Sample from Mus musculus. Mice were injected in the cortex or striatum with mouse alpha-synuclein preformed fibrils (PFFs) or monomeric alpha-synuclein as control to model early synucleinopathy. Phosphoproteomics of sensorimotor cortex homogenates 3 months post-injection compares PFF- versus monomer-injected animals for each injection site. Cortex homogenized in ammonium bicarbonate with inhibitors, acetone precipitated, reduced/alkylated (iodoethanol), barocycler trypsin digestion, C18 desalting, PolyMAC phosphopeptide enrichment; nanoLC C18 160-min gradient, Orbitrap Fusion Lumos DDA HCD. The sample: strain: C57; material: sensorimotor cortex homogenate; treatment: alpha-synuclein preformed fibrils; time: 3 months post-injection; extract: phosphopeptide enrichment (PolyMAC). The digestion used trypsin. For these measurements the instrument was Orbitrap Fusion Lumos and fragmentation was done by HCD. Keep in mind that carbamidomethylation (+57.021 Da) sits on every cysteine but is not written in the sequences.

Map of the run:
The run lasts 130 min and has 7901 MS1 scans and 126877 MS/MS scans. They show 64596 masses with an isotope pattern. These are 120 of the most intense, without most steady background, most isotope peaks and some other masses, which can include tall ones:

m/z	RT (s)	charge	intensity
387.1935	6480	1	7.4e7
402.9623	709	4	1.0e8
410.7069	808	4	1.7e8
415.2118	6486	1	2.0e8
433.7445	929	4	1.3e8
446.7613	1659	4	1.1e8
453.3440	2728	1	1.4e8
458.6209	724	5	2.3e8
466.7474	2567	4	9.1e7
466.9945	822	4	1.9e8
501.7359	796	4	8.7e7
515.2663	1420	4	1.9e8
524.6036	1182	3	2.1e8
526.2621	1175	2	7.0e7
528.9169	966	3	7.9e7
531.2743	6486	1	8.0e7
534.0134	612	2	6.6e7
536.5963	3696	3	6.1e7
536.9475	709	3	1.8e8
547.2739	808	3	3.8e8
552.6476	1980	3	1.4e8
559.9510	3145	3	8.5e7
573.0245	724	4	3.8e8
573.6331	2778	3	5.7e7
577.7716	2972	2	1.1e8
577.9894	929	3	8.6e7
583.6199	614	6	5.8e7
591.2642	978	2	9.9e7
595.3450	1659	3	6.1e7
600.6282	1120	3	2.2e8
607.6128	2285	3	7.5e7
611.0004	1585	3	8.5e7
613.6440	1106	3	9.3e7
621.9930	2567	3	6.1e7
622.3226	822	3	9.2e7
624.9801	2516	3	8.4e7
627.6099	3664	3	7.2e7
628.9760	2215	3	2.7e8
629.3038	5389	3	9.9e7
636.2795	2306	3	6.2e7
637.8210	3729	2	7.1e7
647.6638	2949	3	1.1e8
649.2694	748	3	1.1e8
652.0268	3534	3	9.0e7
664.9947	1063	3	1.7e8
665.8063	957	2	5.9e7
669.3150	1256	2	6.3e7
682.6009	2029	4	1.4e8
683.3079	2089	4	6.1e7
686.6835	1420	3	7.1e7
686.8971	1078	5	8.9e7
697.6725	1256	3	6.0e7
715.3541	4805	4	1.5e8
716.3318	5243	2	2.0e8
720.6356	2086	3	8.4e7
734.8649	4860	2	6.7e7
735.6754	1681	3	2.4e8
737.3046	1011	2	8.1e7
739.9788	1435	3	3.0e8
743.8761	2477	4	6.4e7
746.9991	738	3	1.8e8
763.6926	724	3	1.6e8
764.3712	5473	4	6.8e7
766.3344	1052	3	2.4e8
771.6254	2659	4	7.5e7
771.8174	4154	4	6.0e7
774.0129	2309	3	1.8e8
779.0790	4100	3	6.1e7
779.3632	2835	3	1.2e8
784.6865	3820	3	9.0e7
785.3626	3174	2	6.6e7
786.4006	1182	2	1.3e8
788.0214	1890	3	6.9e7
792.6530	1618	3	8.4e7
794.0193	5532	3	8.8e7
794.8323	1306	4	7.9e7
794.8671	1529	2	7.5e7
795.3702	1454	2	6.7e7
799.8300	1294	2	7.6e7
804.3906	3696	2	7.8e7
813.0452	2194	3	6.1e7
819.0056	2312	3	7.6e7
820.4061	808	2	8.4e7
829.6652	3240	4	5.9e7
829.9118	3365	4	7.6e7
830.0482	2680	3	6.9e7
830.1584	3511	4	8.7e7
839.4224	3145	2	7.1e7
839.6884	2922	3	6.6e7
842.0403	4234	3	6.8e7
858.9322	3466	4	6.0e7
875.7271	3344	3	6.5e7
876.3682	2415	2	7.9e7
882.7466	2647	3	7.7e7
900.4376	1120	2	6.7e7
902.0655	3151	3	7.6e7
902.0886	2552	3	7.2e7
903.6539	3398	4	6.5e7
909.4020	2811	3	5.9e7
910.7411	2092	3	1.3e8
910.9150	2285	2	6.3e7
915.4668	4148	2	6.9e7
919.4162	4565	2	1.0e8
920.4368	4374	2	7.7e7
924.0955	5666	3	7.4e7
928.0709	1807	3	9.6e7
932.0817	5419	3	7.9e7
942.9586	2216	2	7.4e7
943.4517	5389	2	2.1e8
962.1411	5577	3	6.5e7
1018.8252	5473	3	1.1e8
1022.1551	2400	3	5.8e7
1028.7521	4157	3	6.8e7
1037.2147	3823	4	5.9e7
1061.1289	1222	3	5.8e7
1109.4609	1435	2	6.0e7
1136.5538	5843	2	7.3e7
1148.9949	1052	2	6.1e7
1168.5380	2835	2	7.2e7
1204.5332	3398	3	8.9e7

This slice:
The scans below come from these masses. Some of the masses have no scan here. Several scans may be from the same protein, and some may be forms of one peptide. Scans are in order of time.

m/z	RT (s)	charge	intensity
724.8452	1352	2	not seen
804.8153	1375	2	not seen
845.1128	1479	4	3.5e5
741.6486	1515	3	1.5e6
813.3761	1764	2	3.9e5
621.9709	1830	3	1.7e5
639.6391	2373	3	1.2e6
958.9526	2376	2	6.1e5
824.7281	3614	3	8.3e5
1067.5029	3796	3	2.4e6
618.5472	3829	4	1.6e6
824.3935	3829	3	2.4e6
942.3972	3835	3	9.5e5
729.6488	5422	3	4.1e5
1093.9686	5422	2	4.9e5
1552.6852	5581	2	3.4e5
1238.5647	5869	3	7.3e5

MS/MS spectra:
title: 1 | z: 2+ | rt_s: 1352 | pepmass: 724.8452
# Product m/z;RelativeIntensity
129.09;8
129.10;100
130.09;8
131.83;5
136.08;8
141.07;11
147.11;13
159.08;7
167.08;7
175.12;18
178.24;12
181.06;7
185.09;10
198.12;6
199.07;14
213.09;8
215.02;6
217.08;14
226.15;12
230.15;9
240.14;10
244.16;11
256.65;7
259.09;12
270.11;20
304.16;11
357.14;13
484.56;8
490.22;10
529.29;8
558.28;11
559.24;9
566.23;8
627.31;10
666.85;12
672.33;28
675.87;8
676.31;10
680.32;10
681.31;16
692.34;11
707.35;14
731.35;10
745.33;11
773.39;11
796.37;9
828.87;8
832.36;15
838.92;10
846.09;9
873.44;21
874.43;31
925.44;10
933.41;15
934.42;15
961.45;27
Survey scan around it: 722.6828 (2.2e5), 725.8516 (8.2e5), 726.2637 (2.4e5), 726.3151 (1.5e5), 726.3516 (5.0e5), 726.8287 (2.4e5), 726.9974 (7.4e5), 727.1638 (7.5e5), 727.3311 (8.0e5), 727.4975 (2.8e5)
Match: DTASLSTTPSESPR (90%)
Source protein: Gephyrin (Gphn, Q8BUV3)
Matched peaks: 874.43 -> y(8), 672.33 -> y(6), 961.45 -> b(10), 270.11 -> b(3)-H2O, 175.12 -> y(1), 217.08 -> b(2), 199.07 -> b(2)-H2O, 357.14 -> b(4)-H2O, 773.39 -> y(7), 676.31 -> b(7)

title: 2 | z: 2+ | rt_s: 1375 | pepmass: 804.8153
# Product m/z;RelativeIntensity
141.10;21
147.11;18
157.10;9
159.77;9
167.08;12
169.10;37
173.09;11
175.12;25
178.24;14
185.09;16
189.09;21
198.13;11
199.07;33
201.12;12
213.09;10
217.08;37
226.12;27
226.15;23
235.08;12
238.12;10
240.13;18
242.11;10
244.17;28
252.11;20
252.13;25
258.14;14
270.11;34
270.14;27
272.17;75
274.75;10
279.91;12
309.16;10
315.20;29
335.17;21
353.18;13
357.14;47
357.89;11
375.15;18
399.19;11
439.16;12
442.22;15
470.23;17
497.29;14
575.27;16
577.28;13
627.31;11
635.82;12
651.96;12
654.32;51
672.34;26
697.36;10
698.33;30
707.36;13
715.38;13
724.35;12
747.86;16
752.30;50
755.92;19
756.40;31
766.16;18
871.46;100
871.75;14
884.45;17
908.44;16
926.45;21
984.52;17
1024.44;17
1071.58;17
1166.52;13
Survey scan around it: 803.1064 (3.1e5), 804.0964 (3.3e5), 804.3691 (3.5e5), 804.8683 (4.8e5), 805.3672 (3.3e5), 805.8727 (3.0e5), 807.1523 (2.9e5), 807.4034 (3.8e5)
Match: DTASLS[Phospho]TTPSES[Phospho]PR (50%); or DTASLST[Phospho]TPSES[Phospho]PR (15%); or DTASLSTT[Phospho]PSES[Phospho]PR (15%); or DTAS[Phospho]LSTTPSES[Phospho]PR (5%)
The peaks do not settle the modification site.
Source protein: Gephyrin (Gphn, Q8BUV3)
Matched peaks, taking the likeliest candidate: 272.17 -> y(2), 654.32 -> y(6)-H3PO4, 752.30 -> y(6), 357.14 -> b(4)-H2O, 217.08 -> b(2), 270.11 -> b(3)-H2O, 199.07 -> b(2)-H2O, 175.12 -> y(1), 189.09 -> a(2), 375.15 -> b(4), 439.16 -> y(3)

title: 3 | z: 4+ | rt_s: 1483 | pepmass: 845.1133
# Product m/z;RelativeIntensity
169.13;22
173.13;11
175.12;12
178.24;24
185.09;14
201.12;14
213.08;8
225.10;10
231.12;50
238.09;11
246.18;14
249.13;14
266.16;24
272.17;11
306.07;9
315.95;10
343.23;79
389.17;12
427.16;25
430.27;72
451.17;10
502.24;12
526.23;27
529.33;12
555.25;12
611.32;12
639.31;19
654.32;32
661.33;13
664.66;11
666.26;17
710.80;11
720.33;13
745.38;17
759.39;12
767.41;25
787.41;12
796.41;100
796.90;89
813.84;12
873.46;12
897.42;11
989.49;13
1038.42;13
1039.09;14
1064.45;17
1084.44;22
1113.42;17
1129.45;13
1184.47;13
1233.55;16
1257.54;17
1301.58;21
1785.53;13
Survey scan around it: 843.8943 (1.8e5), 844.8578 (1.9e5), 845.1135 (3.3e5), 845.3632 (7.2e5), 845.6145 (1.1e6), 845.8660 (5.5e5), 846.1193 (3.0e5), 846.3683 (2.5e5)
Match: KHSSDVLKEESEDDQNHS[Phospho]DEDNTEVSPVK (70%); or KHSSDVLKEES[Phospho]EDDQNHSDEDNTEVSPVK (15%)
The peaks do not settle the modification site.
Source protein: Ras-specific guanine nucleotide-releasing factor 1 (Rasgrf1, P27671)
Matched peaks, taking the likeliest candidate: 343.23 -> y(3), 430.27 -> y(4), 654.32 -> b(6), 767.41 -> b(7), 427.16 -> internal HSSD, 266.16 -> b(2), 1301.58 -> y(12)-H3PO4, 1064.45 -> b(18)-H2O²⁺, 246.18 -> y(2), 249.13 -> b(2)-NH3, 529.33 -> y(5), 389.17 -> internal SSDV, 873.46 -> y(8), 555.25 -> b(5)

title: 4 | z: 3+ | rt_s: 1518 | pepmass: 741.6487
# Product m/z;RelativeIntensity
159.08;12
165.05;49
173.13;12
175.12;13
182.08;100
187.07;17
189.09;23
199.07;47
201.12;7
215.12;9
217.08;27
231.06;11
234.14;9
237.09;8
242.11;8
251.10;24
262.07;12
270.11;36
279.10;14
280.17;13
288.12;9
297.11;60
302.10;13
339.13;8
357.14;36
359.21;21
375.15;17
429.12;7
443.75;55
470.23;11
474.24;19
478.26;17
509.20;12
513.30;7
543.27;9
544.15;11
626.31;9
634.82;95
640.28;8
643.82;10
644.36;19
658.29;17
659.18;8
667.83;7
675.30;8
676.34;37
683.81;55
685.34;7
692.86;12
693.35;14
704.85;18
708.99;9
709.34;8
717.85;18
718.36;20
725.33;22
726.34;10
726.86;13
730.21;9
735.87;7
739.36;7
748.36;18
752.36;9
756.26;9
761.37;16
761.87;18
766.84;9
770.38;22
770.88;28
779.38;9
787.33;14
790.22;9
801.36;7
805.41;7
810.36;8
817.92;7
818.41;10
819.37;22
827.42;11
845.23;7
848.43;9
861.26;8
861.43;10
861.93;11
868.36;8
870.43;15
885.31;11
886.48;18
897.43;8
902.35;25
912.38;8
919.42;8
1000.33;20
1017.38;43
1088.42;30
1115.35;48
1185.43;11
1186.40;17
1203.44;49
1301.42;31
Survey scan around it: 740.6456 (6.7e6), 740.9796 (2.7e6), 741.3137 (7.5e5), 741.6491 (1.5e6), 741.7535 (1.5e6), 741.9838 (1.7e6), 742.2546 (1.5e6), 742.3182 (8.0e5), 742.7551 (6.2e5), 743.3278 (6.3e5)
Match: DTASLSTT[Phospho]PSES[Phospho]PRAQATSR (45%); or DTASLS[Phospho]TTPSES[Phospho]PRAQATSR (40%)
The peaks do not settle the modification site.
Source protein: Gephyrin (Gphn, Q8BUV3)
Matched peaks, taking the likeliest candidate: 634.82 -> y(12)-H3PO4²⁺, 683.81 -> y(12)²⁺, 443.75 -> y(8)²⁺, 199.07 -> b(2)-H2O, 357.14 -> b(4)-H2O, 270.11 -> b(3)-H2O, 217.08 -> b(2), 189.09 -> a(2), 725.33 -> y(13)-H3PO4²⁺, 819.37 -> y(15)-H3PO4²⁺, 886.48 -> y(8), 478.26 -> y(9)-H3PO4²⁺, 375.15 -> b(4), 175.12 -> y(1), 470.23 -> b(5)-H2O, 288.12 -> b(3), 708.99 -> prec-H3PO4³⁺, 868.36 -> y(15)²⁺, 919.42 -> y(17)-H3PO4²⁺

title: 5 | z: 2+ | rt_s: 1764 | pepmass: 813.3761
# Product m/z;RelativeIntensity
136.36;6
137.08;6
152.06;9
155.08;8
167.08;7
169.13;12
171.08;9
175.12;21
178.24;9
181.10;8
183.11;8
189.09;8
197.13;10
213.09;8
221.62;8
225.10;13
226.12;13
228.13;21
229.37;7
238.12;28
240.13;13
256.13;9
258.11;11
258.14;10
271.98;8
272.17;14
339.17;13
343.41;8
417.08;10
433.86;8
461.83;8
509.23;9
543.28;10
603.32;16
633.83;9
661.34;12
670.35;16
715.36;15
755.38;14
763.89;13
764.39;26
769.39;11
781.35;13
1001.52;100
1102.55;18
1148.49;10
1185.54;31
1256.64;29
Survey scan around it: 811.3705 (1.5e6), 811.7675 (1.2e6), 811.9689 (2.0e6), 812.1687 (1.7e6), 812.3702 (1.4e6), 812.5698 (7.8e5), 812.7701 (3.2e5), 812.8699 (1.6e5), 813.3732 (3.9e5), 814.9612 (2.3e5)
Match: STT[Phospho]PGTPSTIETTPR (95%)
Source protein: Protein CBFA2T1 (Runx1t1, Q61909)
Matched peaks: 1001.52 -> y(9), 1256.64 -> y(12), 238.12 -> internal PGT-H2O, 764.39 -> prec-H3PO4²⁺, 175.12 -> y(1), 1102.55 -> y(10), 670.35 -> y(13)-H3PO4²⁺, 603.32 -> y(5), 272.17 -> y(2), 543.28 -> y(10)-NH3²⁺, 256.13 -> internal PGT, 171.08 -> b(2)-H2O, 189.09 -> b(2)

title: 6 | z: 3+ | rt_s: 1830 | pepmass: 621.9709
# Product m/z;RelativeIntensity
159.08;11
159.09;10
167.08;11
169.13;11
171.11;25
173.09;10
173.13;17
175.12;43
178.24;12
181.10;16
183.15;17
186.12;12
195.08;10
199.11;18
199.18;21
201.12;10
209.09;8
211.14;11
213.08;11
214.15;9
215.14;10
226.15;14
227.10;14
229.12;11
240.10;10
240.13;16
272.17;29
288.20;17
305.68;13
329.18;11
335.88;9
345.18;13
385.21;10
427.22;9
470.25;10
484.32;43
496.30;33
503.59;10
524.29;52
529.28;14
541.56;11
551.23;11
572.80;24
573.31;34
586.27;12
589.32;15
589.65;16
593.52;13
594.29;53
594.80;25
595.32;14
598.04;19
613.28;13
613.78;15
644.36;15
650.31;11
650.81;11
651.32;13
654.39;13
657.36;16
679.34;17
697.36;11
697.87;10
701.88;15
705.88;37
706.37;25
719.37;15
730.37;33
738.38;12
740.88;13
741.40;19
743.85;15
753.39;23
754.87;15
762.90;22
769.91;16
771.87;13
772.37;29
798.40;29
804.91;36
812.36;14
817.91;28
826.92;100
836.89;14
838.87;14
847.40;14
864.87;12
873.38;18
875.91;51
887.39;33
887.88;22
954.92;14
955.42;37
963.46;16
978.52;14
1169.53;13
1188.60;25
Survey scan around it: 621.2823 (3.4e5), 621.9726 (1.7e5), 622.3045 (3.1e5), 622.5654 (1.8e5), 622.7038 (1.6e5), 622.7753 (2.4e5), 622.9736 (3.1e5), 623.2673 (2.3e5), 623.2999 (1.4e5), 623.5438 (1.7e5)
Match: IGASSERDAPQTS[Phospho]PVLR (95%)
Source protein: RIKEN cDNA 2900026A02 gene (2900026A02Rik, A0A1B0GR85)
Matched peaks: 826.92 -> y(16)-H3PO4²⁺, 875.91 -> y(16)²⁺, 484.32 -> y(4), 175.12 -> y(1), 798.40 -> y(15)-H3PO4²⁺, 171.11 -> b(2), 762.90 -> y(14)-H3PO4²⁺, 288.20 -> y(2), 719.37 -> y(13)-H3PO4²⁺, 847.40 -> y(15)²⁺, 651.32 -> y(5), 654.39 -> y(6)-H3PO4, 329.18 -> b(4), 214.15 -> a(3)

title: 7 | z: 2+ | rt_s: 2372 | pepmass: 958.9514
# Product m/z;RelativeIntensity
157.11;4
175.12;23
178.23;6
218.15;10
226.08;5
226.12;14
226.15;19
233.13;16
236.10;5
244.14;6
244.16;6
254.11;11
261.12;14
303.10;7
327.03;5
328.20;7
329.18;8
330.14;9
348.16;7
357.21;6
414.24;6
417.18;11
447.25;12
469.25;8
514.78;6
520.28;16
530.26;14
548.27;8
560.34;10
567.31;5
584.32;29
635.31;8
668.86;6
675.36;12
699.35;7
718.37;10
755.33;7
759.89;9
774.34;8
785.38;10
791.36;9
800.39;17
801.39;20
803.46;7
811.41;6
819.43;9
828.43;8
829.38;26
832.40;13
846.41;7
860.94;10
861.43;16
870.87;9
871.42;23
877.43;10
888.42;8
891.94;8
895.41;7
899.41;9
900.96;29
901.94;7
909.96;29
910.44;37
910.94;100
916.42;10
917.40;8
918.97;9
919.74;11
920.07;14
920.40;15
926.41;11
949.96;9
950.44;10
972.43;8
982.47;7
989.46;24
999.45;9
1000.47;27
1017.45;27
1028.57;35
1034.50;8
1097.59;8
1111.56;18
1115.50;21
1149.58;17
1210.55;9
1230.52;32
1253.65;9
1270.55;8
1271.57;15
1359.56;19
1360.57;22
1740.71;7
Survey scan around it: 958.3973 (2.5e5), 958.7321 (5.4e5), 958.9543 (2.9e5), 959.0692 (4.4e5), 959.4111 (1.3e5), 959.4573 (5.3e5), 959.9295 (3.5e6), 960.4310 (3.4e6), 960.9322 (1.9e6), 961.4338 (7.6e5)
Match: YPSSISSS[Phospho]PQKDLTQAK (90%)
Source protein: Ubiquitin-associated protein 2-like (Ubap2l, Q80X50)
Matched peaks: 1028.57 -> y(9), 909.96 -> prec-H3PO4²⁺, 801.39 -> b(15)-H3PO4²⁺, 520.28 -> a(5), 233.13 -> a(2), 530.26 -> b(5)-H2O, 261.12 -> b(2), 447.25 -> y(4), 675.36 -> y(6), 417.18 -> b(4)-H2O, 877.43 -> y(16)²⁺, 950.44 -> prec-NH3²⁺, 218.15 -> y(2), 560.34 -> y(5), 785.38 -> y(14)²⁺, 791.36 -> b(8)-H3PO4, 949.96 -> prec-H2O²⁺, 330.14 -> b(3)-H2O, 1097.59 -> y(10)-H3PO4, 828.43 -> y(16)-H3PO4²⁺, 635.31 -> b(6), 548.27 -> b(5), 888.42 -> b(9)-H3PO4, 329.18 -> y(3)-NH3, 803.46 -> y(7), 348.16 -> b(3), 328.20 -> y(3)-H2O, 514.78 -> y(9)²⁺, 357.21 -> internal KDL

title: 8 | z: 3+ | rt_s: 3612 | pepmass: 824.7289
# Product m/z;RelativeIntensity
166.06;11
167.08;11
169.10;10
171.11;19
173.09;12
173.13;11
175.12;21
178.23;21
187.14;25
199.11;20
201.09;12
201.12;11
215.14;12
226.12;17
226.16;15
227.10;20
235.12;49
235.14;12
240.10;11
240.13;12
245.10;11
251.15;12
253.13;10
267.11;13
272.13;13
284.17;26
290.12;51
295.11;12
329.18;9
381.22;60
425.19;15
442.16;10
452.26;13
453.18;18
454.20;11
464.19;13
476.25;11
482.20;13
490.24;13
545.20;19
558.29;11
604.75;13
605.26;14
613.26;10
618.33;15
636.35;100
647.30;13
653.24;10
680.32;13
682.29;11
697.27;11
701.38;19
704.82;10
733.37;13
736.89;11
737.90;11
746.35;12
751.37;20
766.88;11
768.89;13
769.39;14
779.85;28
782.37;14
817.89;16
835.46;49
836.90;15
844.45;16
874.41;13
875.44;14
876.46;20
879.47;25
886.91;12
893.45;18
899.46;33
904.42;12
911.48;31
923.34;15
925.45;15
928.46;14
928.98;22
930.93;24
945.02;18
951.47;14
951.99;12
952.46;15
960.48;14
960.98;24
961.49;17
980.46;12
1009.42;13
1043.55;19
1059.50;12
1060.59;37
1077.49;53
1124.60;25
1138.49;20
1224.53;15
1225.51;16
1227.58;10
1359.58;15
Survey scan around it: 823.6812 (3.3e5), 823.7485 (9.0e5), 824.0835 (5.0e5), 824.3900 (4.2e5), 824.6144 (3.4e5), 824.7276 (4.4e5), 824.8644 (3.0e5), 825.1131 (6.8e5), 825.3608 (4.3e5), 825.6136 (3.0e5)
Match: TGMYVATLAGSQS[Phospho]PKPLMVHM[Oxidation]R as its M+1 isotope (75%); or TGMYVATLAGS[Phospho]QSPKPLMVHM[Oxidation]R as its M+1 isotope (10%)
The peaks do not settle the modification site.
Source protein: Sodium-dependent proline transporter (Slc6a7, Q6PGE7)
Matched peaks, taking the likeliest candidate: 290.12 -> b(3), 835.46 -> y(7)-CH4SO, 899.46 -> y(7), 911.48 -> y(17)-H3PO4²⁺, 1124.60 -> y(9), 960.98 -> y(17)²⁺+i, 175.12 -> y(1), 453.18 -> b(4), 817.89 -> y(14)²⁺, 425.19 -> a(4), 960.48 -> y(17)²⁺, 951.47 -> y(17)-H2O²⁺, 928.46 -> y(17)-CH4SO²⁺, 782.37 -> y(13)²⁺, 769.39 -> y(14)-H3PO4²⁺+i, 874.41 -> y(15)²⁺, 768.89 -> y(14)-H3PO4²⁺, 733.37 -> y(13)-H3PO4²⁺, 558.29 -> y(4)

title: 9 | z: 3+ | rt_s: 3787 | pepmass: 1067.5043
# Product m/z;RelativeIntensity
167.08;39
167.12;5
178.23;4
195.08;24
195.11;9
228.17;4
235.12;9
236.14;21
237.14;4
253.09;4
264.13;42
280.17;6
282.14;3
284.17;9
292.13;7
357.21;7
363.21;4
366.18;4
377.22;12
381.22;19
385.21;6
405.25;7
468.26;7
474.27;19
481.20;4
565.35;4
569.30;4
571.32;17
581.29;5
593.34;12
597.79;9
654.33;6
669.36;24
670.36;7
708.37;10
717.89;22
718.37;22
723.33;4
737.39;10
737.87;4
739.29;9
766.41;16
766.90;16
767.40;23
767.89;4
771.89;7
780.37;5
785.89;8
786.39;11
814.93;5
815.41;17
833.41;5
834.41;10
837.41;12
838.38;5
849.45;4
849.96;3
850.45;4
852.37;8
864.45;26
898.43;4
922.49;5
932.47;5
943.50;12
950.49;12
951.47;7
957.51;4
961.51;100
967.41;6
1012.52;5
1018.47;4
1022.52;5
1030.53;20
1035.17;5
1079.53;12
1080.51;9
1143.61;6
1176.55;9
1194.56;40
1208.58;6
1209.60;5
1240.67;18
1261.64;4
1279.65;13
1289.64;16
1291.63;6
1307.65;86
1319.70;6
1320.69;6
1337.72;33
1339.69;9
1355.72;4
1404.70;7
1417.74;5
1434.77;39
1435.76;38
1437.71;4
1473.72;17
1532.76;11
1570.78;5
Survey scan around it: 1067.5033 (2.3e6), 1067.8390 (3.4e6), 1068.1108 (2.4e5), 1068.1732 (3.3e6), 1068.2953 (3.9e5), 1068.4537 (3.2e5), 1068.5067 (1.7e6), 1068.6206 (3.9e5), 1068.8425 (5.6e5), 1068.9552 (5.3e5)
Match: VKEVHDELEDLPS[Phospho]PPPPLS[Phospho]PPPTTSPHK (99%)
Source protein: Gephyrin (Gphn, Q8BUV3)
Matched peaks: 961.51 -> y(9), 1307.65 -> b(11), 1194.56 -> b(10), 1434.77 -> y(14)-H3PO4, 1337.72 -> y(13)-H3PO4, 864.45 -> y(8), 669.36 -> y(13)-H3PO4²⁺, 767.40 -> y(7), 717.89 -> y(14)-H3PO4²⁺, 1030.53 -> y(10)-H3PO4, 381.22 -> y(3), 1240.67 -> y(12)-H3PO4, 1473.72 -> b(13)-H3PO4, 815.41 -> y(15)²⁺, 1289.64 -> b(11)-H2O, 766.41 -> y(15)-H3PO4²⁺, 1279.65 -> a(11), 943.50 -> y(9)-H2O, 1079.53 -> b(9), 593.34 -> b(5), 837.41 -> b(7), 950.49 -> b(8), 1532.76 -> y(14), 786.39 -> b(14)-H3PO4²⁺+i, 708.37 -> b(6), 834.41 -> b(15)-H3PO4²⁺, 195.11 -> internal PP, 1176.55 -> b(10)-H2O, 597.79 -> b(10)²⁺, 235.12 -> internal PH, 284.17 -> y(2), 785.89 -> b(14)-H3PO4²⁺, 1404.70 -> b(12), 405.25 -> internal PPPL, 670.36 -> y(6), 468.26 -> y(4), 357.21 -> b(3), 654.33 -> b(11)²⁺, 1143.61 -> y(11)-H3PO4, 167.12 -> internal PP-CO, 1570.78 -> b(14)-H3PO4, 581.29 -> internal PPPTTS, 228.17 -> b(2), 253.09 -> internal HD, 898.43 -> y(17)-H3PO4²⁺, 481.20 -> internal EVHD, 565.35 -> a(5), 569.30 -> y(5), 366.18 -> internal EVH

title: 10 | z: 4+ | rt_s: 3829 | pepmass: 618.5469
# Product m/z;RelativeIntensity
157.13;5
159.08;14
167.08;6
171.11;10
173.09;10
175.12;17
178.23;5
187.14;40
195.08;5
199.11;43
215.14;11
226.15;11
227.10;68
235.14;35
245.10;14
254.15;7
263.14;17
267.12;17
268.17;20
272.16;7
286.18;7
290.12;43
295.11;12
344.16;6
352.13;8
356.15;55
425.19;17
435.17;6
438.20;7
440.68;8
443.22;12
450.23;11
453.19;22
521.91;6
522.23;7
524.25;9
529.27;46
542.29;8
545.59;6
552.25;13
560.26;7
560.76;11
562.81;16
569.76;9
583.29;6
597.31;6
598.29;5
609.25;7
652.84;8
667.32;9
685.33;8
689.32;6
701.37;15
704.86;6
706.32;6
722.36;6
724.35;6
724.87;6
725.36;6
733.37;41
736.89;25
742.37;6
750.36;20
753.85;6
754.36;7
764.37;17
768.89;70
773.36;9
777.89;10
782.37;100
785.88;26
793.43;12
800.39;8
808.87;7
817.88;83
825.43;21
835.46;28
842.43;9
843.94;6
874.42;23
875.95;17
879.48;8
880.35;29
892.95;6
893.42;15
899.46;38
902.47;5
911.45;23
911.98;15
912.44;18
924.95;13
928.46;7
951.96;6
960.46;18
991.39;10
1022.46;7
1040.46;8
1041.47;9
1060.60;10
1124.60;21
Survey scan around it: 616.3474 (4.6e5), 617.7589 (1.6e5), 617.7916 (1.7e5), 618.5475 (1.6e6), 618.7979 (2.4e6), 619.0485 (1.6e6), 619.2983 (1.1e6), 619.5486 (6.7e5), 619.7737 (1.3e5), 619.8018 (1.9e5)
Match: TGMYVATLAGSQS[Phospho]PKPLM[Oxidation]VHMR (95%)
Source protein: Sodium-dependent proline transporter (Slc6a7, Q6PGE7)
Matched peaks: 817.88 -> y(14)²⁺, 768.89 -> y(14)-H3PO4²⁺, 290.12 -> b(3), 733.37 -> y(13)-H3PO4²⁺, 187.14 -> internal TL-CO, 899.46 -> y(7), 235.14 -> internal YV-CO, 835.46 -> y(7)-CH4SO, 785.88 -> y(14)-CH4SO²⁺, 874.42 -> y(15)²⁺, 825.43 -> y(15)-H3PO4²⁺, 1124.60 -> y(9), 268.17 -> internal ATL-H2O, 960.46 -> y(17)²⁺, 175.12 -> y(1), 267.12 -> internal MY-CO, 263.14 -> internal YV, 562.81 -> y(9)²⁺, 159.08 -> b(2), 552.25 -> b(5), 924.95 -> y(16)²⁺, 295.11 -> internal MY, 443.22 -> y(3), 215.14 -> internal TL, 450.23 -> y(7)²⁺, 226.15 -> internal PK, 171.11 -> internal VA, 173.09 -> internal AT, 1060.60 -> y(9)-CH4SO, 773.36 -> y(13)-H2O²⁺, 524.25 -> a(5), 842.43 -> y(15)-CH4SO²⁺, 542.29 -> y(4), 352.13 -> internal GMY, 254.15 -> internal VAT-H2O, 928.46 -> y(17)-CH4SO²⁺, 272.16 -> internal VAT, 808.87 -> y(14)-H2O²⁺, 286.18 -> internal ATL, 754.36 -> y(12)²⁺+i, 545.59 -> y(14)³⁺, 706.32 -> b(7)-H2O, 689.32 -> y(5), 704.86 -> y(12)-H3PO4²⁺, 892.95 -> y(16)-CH4SO²⁺, 521.91 -> y(13)³⁺, 753.85 -> y(12)²⁺, 583.29 -> y(15)³⁺, 435.17 -> b(4)-H2O, 597.31 -> y(10)-H3PO4²⁺

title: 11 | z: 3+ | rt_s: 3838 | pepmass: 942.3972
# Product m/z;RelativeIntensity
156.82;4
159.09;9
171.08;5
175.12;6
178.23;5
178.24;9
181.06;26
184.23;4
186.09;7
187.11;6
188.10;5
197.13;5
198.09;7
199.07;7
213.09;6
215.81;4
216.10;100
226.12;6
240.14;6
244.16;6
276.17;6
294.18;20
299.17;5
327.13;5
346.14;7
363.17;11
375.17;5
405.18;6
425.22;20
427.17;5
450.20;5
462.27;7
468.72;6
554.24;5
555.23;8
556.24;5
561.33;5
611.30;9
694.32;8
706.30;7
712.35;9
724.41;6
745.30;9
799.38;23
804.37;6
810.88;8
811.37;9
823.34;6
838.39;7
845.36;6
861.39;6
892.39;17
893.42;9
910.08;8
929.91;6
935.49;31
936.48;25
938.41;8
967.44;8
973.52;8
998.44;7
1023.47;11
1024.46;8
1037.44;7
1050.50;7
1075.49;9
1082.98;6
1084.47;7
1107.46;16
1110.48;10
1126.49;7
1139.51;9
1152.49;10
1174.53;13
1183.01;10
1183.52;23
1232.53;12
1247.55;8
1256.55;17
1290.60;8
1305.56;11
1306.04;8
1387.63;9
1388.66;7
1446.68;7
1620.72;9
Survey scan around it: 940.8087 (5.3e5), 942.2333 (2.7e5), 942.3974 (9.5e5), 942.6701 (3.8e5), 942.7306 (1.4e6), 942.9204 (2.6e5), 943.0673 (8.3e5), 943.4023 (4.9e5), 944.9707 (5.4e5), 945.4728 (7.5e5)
Match: SQFSESESRS[Phospho]PLEEESHSTWMFK (80%); or SQFSES[Phospho]ESRSPLEEESHSTWMFK (10%); or SQFSESES[Phospho]RSPLEEESHSTWMFK (10%)
The peaks do not settle the modification site.
Source protein: RIKEN cDNA 2900026A02 gene (2900026A02Rik, A0A1B0GR85)
Matched peaks, taking the likeliest candidate: 216.10 -> b(2), 1183.52 -> y(20)-H3PO4²⁺+i, 799.38 -> y(6), 425.22 -> y(3), 294.18 -> y(2), 1256.55 -> y(21)-H3PO4²⁺, 1107.46 -> b(10)-H3PO4, 1023.47 -> y(8), 363.17 -> b(3), 1305.56 -> y(21)²⁺, 1183.01 -> y(20)-H3PO4²⁺, 1152.49 -> y(9), 159.09 -> immonium W, 1620.72 -> y(13), 712.35 -> y(5), 811.37 -> y(13)²⁺+i, 611.30 -> y(4), 1139.51 -> y(19)-H3PO4²⁺, 810.88 -> y(13)²⁺, 198.09 -> b(2)-H2O, 199.07 -> b(2)-NH3, 346.14 -> b(3)-NH3, 468.72 -> y(7)²⁺, 276.17 -> y(2)-H2O, 450.20 -> b(4), 554.24 -> b(10)-H3PO4²⁺, 375.17 -> internal STW, 188.10 -> a(2)

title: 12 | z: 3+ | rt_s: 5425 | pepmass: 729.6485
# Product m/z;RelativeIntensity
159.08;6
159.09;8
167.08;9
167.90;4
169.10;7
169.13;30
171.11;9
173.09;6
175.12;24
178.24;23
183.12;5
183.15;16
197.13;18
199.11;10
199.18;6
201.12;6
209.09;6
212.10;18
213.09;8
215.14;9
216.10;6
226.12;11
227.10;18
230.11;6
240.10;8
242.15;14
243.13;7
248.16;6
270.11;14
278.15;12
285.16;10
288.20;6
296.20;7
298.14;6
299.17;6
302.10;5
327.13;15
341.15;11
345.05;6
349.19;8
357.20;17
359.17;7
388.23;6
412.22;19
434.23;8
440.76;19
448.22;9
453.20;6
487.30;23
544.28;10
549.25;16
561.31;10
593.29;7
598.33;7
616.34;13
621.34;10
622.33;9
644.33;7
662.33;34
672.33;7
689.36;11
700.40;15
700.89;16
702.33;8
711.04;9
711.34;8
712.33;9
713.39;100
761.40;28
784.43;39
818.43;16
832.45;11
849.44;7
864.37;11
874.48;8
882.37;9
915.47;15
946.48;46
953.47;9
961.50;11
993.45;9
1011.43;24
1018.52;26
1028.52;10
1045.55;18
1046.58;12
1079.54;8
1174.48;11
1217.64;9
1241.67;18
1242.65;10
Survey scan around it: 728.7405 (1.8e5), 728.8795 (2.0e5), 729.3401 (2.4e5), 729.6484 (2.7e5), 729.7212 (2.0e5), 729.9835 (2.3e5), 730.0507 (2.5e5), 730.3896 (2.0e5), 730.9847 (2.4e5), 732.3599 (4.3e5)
Match: AYS[Phospho]FCGTIEYMAPEVVNR (60%); or AYSFCGT[Phospho]IEYMAPEVVNR (35%)
The peaks do not settle the modification site.
Source protein: Ribosomal protein S6 kinase alpha-2 (Rps6ka2, Q9WUT3)
Matched peaks, taking the likeliest candidate: 713.39 -> y(6), 784.43 -> y(7), 175.12 -> y(1), 1011.43 -> b(9)-H3PO4, 487.30 -> y(4), 357.20 -> y(6)²⁺, 915.47 -> y(8), 616.34 -> y(5), 1174.48 -> b(10)-H3PO4, 598.33 -> y(5)-H2O, 388.23 -> y(3), 298.14 -> internal APE
Probably co-isolated: ASAFALQEQPVVNAVIDDATK (3+), giving 159.08 -> b(2), 230.11 -> b(3), 248.16 -> y(2), 434.23 -> y(4), 448.22 -> b(5), 549.25 -> y(5), 662.33 -> y(6), 689.36 -> b(7), 761.40 -> y(7), 832.45 -> y(8), 1045.55 -> y(10), 1241.67 -> y(12)

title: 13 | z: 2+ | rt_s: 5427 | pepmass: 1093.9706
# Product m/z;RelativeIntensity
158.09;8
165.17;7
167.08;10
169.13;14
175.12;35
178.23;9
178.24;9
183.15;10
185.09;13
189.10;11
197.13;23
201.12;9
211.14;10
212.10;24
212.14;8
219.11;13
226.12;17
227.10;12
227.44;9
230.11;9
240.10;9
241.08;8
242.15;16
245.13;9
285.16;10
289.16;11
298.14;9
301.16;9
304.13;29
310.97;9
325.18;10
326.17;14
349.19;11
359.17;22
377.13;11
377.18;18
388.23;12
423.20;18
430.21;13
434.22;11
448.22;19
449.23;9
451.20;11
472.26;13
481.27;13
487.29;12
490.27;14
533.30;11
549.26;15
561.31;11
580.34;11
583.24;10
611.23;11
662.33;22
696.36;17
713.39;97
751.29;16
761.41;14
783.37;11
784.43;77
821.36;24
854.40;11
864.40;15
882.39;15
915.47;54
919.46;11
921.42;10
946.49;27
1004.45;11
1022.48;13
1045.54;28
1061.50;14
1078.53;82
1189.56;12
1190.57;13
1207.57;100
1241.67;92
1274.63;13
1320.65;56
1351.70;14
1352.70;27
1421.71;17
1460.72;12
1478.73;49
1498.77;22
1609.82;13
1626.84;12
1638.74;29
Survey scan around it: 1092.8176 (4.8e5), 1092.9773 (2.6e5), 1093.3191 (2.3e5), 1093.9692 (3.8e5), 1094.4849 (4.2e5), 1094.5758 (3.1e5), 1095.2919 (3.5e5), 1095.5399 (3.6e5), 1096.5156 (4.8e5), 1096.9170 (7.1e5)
Match: AYS[Phospho]FCGTIEYMAPEVVNR (99%)
Source protein: Ribosomal protein S6 kinase alpha-2 (Rps6ka2, Q9WUT3)
Matched peaks: 1207.57 -> y(10), 713.39 -> y(6), 1078.53 -> y(9), 784.43 -> y(7), 1320.65 -> y(11), 915.47 -> y(8), 1478.73 -> y(13), 175.12 -> y(1), 1638.74 -> y(14), 304.13 -> b(3)-H3PO4, 696.36 -> y(6)-NH3, 1421.71 -> y(12), 1061.50 -> y(9)-NH3, 326.17 -> internal PEV, 1190.57 -> y(10)-H2O+i, 227.10 -> internal PE, 1460.72 -> y(13)-H2O, 1189.56 -> y(10)-H2O, 388.23 -> y(3), 487.29 -> y(4), 611.23 -> b(5)-H3PO4, 289.16 -> y(2), 451.20 -> b(4)-H3PO4, 298.14 -> internal APE, 158.09 -> y(1)-NH3

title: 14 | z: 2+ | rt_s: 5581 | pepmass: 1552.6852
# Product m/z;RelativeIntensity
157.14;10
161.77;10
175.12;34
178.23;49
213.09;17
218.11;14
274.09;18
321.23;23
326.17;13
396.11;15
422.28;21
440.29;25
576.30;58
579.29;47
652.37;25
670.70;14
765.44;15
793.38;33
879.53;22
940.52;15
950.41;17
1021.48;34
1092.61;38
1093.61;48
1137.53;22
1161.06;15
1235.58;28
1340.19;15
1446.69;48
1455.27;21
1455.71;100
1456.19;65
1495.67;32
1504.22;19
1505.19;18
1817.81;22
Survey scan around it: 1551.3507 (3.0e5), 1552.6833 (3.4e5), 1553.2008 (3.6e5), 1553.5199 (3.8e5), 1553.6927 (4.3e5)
Match: KPITPDLLMT[Phospho]PS[Phospho]DQGDVDLDVDFAADR (90%)
Source protein: Sodium-dependent proline transporter (Slc6a7, Q6PGE7)
Matched peaks: 1093.61 -> b(10)-H3PO4+i, 579.29 -> y(5), 1092.61 -> b(10)-H3PO4, 175.12 -> y(1), 1021.48 -> y(9), 793.38 -> y(7), 1235.58 -> y(11), 652.37 -> b(6), 440.29 -> b(4), 321.23 -> b(3)-H2O, 422.28 -> b(4)-H2O, 765.44 -> b(7), 326.17 -> internal PDL

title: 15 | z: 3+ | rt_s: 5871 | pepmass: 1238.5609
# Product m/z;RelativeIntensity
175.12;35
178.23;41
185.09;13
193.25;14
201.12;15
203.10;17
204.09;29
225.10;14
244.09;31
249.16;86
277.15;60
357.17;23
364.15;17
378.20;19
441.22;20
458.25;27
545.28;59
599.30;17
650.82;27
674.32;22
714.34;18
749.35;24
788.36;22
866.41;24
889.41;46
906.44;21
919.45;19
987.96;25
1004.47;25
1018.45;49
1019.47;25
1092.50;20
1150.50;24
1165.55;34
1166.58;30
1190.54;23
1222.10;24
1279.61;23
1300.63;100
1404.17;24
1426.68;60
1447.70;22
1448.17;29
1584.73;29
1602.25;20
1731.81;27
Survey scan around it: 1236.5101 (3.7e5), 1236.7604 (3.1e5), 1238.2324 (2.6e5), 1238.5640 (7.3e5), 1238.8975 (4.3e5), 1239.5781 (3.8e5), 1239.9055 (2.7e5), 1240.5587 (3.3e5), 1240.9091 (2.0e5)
Match: LYTTDQSTFDILQDLEFSAGS[Phospho]PGKETNESPWR as its M+1 isotope (98%)
Source protein: Glucocorticoid receptor (Nr3c1, P06537)
Matched peaks: 1300.63 -> y(11), 249.16 -> a(2), 1426.68 -> y(13)-H3PO4, 277.15 -> b(2), 545.28 -> y(4), 1018.45 -> y(8), 889.41 -> y(7), 175.12 -> y(1), 1165.55 -> y(21)-H3PO4²⁺, 244.09 -> internal DQ, 650.82 -> y(11)²⁺, 458.25 -> y(3), 1731.81 -> y(16)-H3PO4, 749.35 -> y(14)-H3PO4²⁺, 1222.10 -> y(22)-H3PO4²⁺, 866.41 -> y(16)-H3PO4²⁺, 357.17 -> internal LQD, 1279.61 -> y(23)-H3PO4²⁺, 674.32 -> y(5), 788.36 -> y(6), 441.22 -> y(3)-NH3, 378.20 -> b(3), 203.10 -> internal TT, 185.09 -> internal SP

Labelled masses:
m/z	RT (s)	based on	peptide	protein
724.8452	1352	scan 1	DTASLSTTPSESPR	Gphn
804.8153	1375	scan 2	DTASLS[Phospho]TTPSES[Phospho]PR (site uncertain)	Gphn
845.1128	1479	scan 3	KHSSDVLKEESEDDQNHS[Phospho]DEDNTEVSPVK (site uncertain)	Rasgrf1
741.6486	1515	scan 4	DTASLSTT[Phospho]PSES[Phospho]PRAQATSR (site uncertain)	Gphn
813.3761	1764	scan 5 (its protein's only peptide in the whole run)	STT[Phospho]PGTPSTIETTPR	Runx1t1 (rests on one peptide)
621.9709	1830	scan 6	IGASSERDAPQTS[Phospho]PVLR	RIKEN cDNA 2900026A02 gene (A0A1B0GR85)
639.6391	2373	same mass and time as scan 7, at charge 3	YPSSISSS[Phospho]PQKDLTQAK	Ubap2l
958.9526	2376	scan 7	YPSSISSS[Phospho]PQKDLTQAK	Ubap2l
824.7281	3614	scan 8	TGMYVATLAGSQS[Phospho]PKPLMVHM[Oxidation]R as its M+1 isotope (site uncertain)	Slc6a7
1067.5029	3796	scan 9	VKEVHDELEDLPS[Phospho]PPPPLS[Phospho]PPPTTSPHK	Gphn
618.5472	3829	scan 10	TGMYVATLAGSQS[Phospho]PKPLM[Oxidation]VHMR	Slc6a7
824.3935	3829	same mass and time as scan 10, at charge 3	TGMYVATLAGSQS[Phospho]PKPLM[Oxidation]VHMR	Slc6a7
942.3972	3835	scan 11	SQFSESESRS[Phospho]PLEEESHSTWMFK (site uncertain)	RIKEN cDNA 2900026A02 gene (A0A1B0GR85)
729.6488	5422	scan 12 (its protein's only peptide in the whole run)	AYS[Phospho]FCGTIEYMAPEVVNR (site uncertain)	Rps6ka2 (rests on one peptide)
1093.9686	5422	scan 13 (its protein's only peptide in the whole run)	AYS[Phospho]FCGTIEYMAPEVVNR	Rps6ka2 (rests on one peptide)
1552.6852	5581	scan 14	KPITPDLLMT[Phospho]PS[Phospho]DQGDVDLDVDFAADR	Slc6a7
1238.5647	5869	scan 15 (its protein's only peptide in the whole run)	LYTTDQSTFDILQDLEFSAGS[Phospho]PGKETNESPWR as its M+1 isotope	Nr3c1 (rests on one peptide)

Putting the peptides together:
- Scans 1, 2, 4 and 9: 3 peptides of Gephyrin (Gphn, Q8BUV3). These scans cover residues 176-203 and 259-278 of its 769 residues.
- Scans 6 and 11: 2 peptides of RIKEN cDNA 2900026A02 gene (2900026A02Rik, A0A1B0GR85). These scans cover residues 1120-1136 and 1629-1651 of its 1767 residues.
- Scans 8, 10 and 14: 2 peptides of Sodium-dependent proline transporter (Slc6a7, Q6PGE7). These scans cover residues 11-37 and 588-609 of its 637 residues.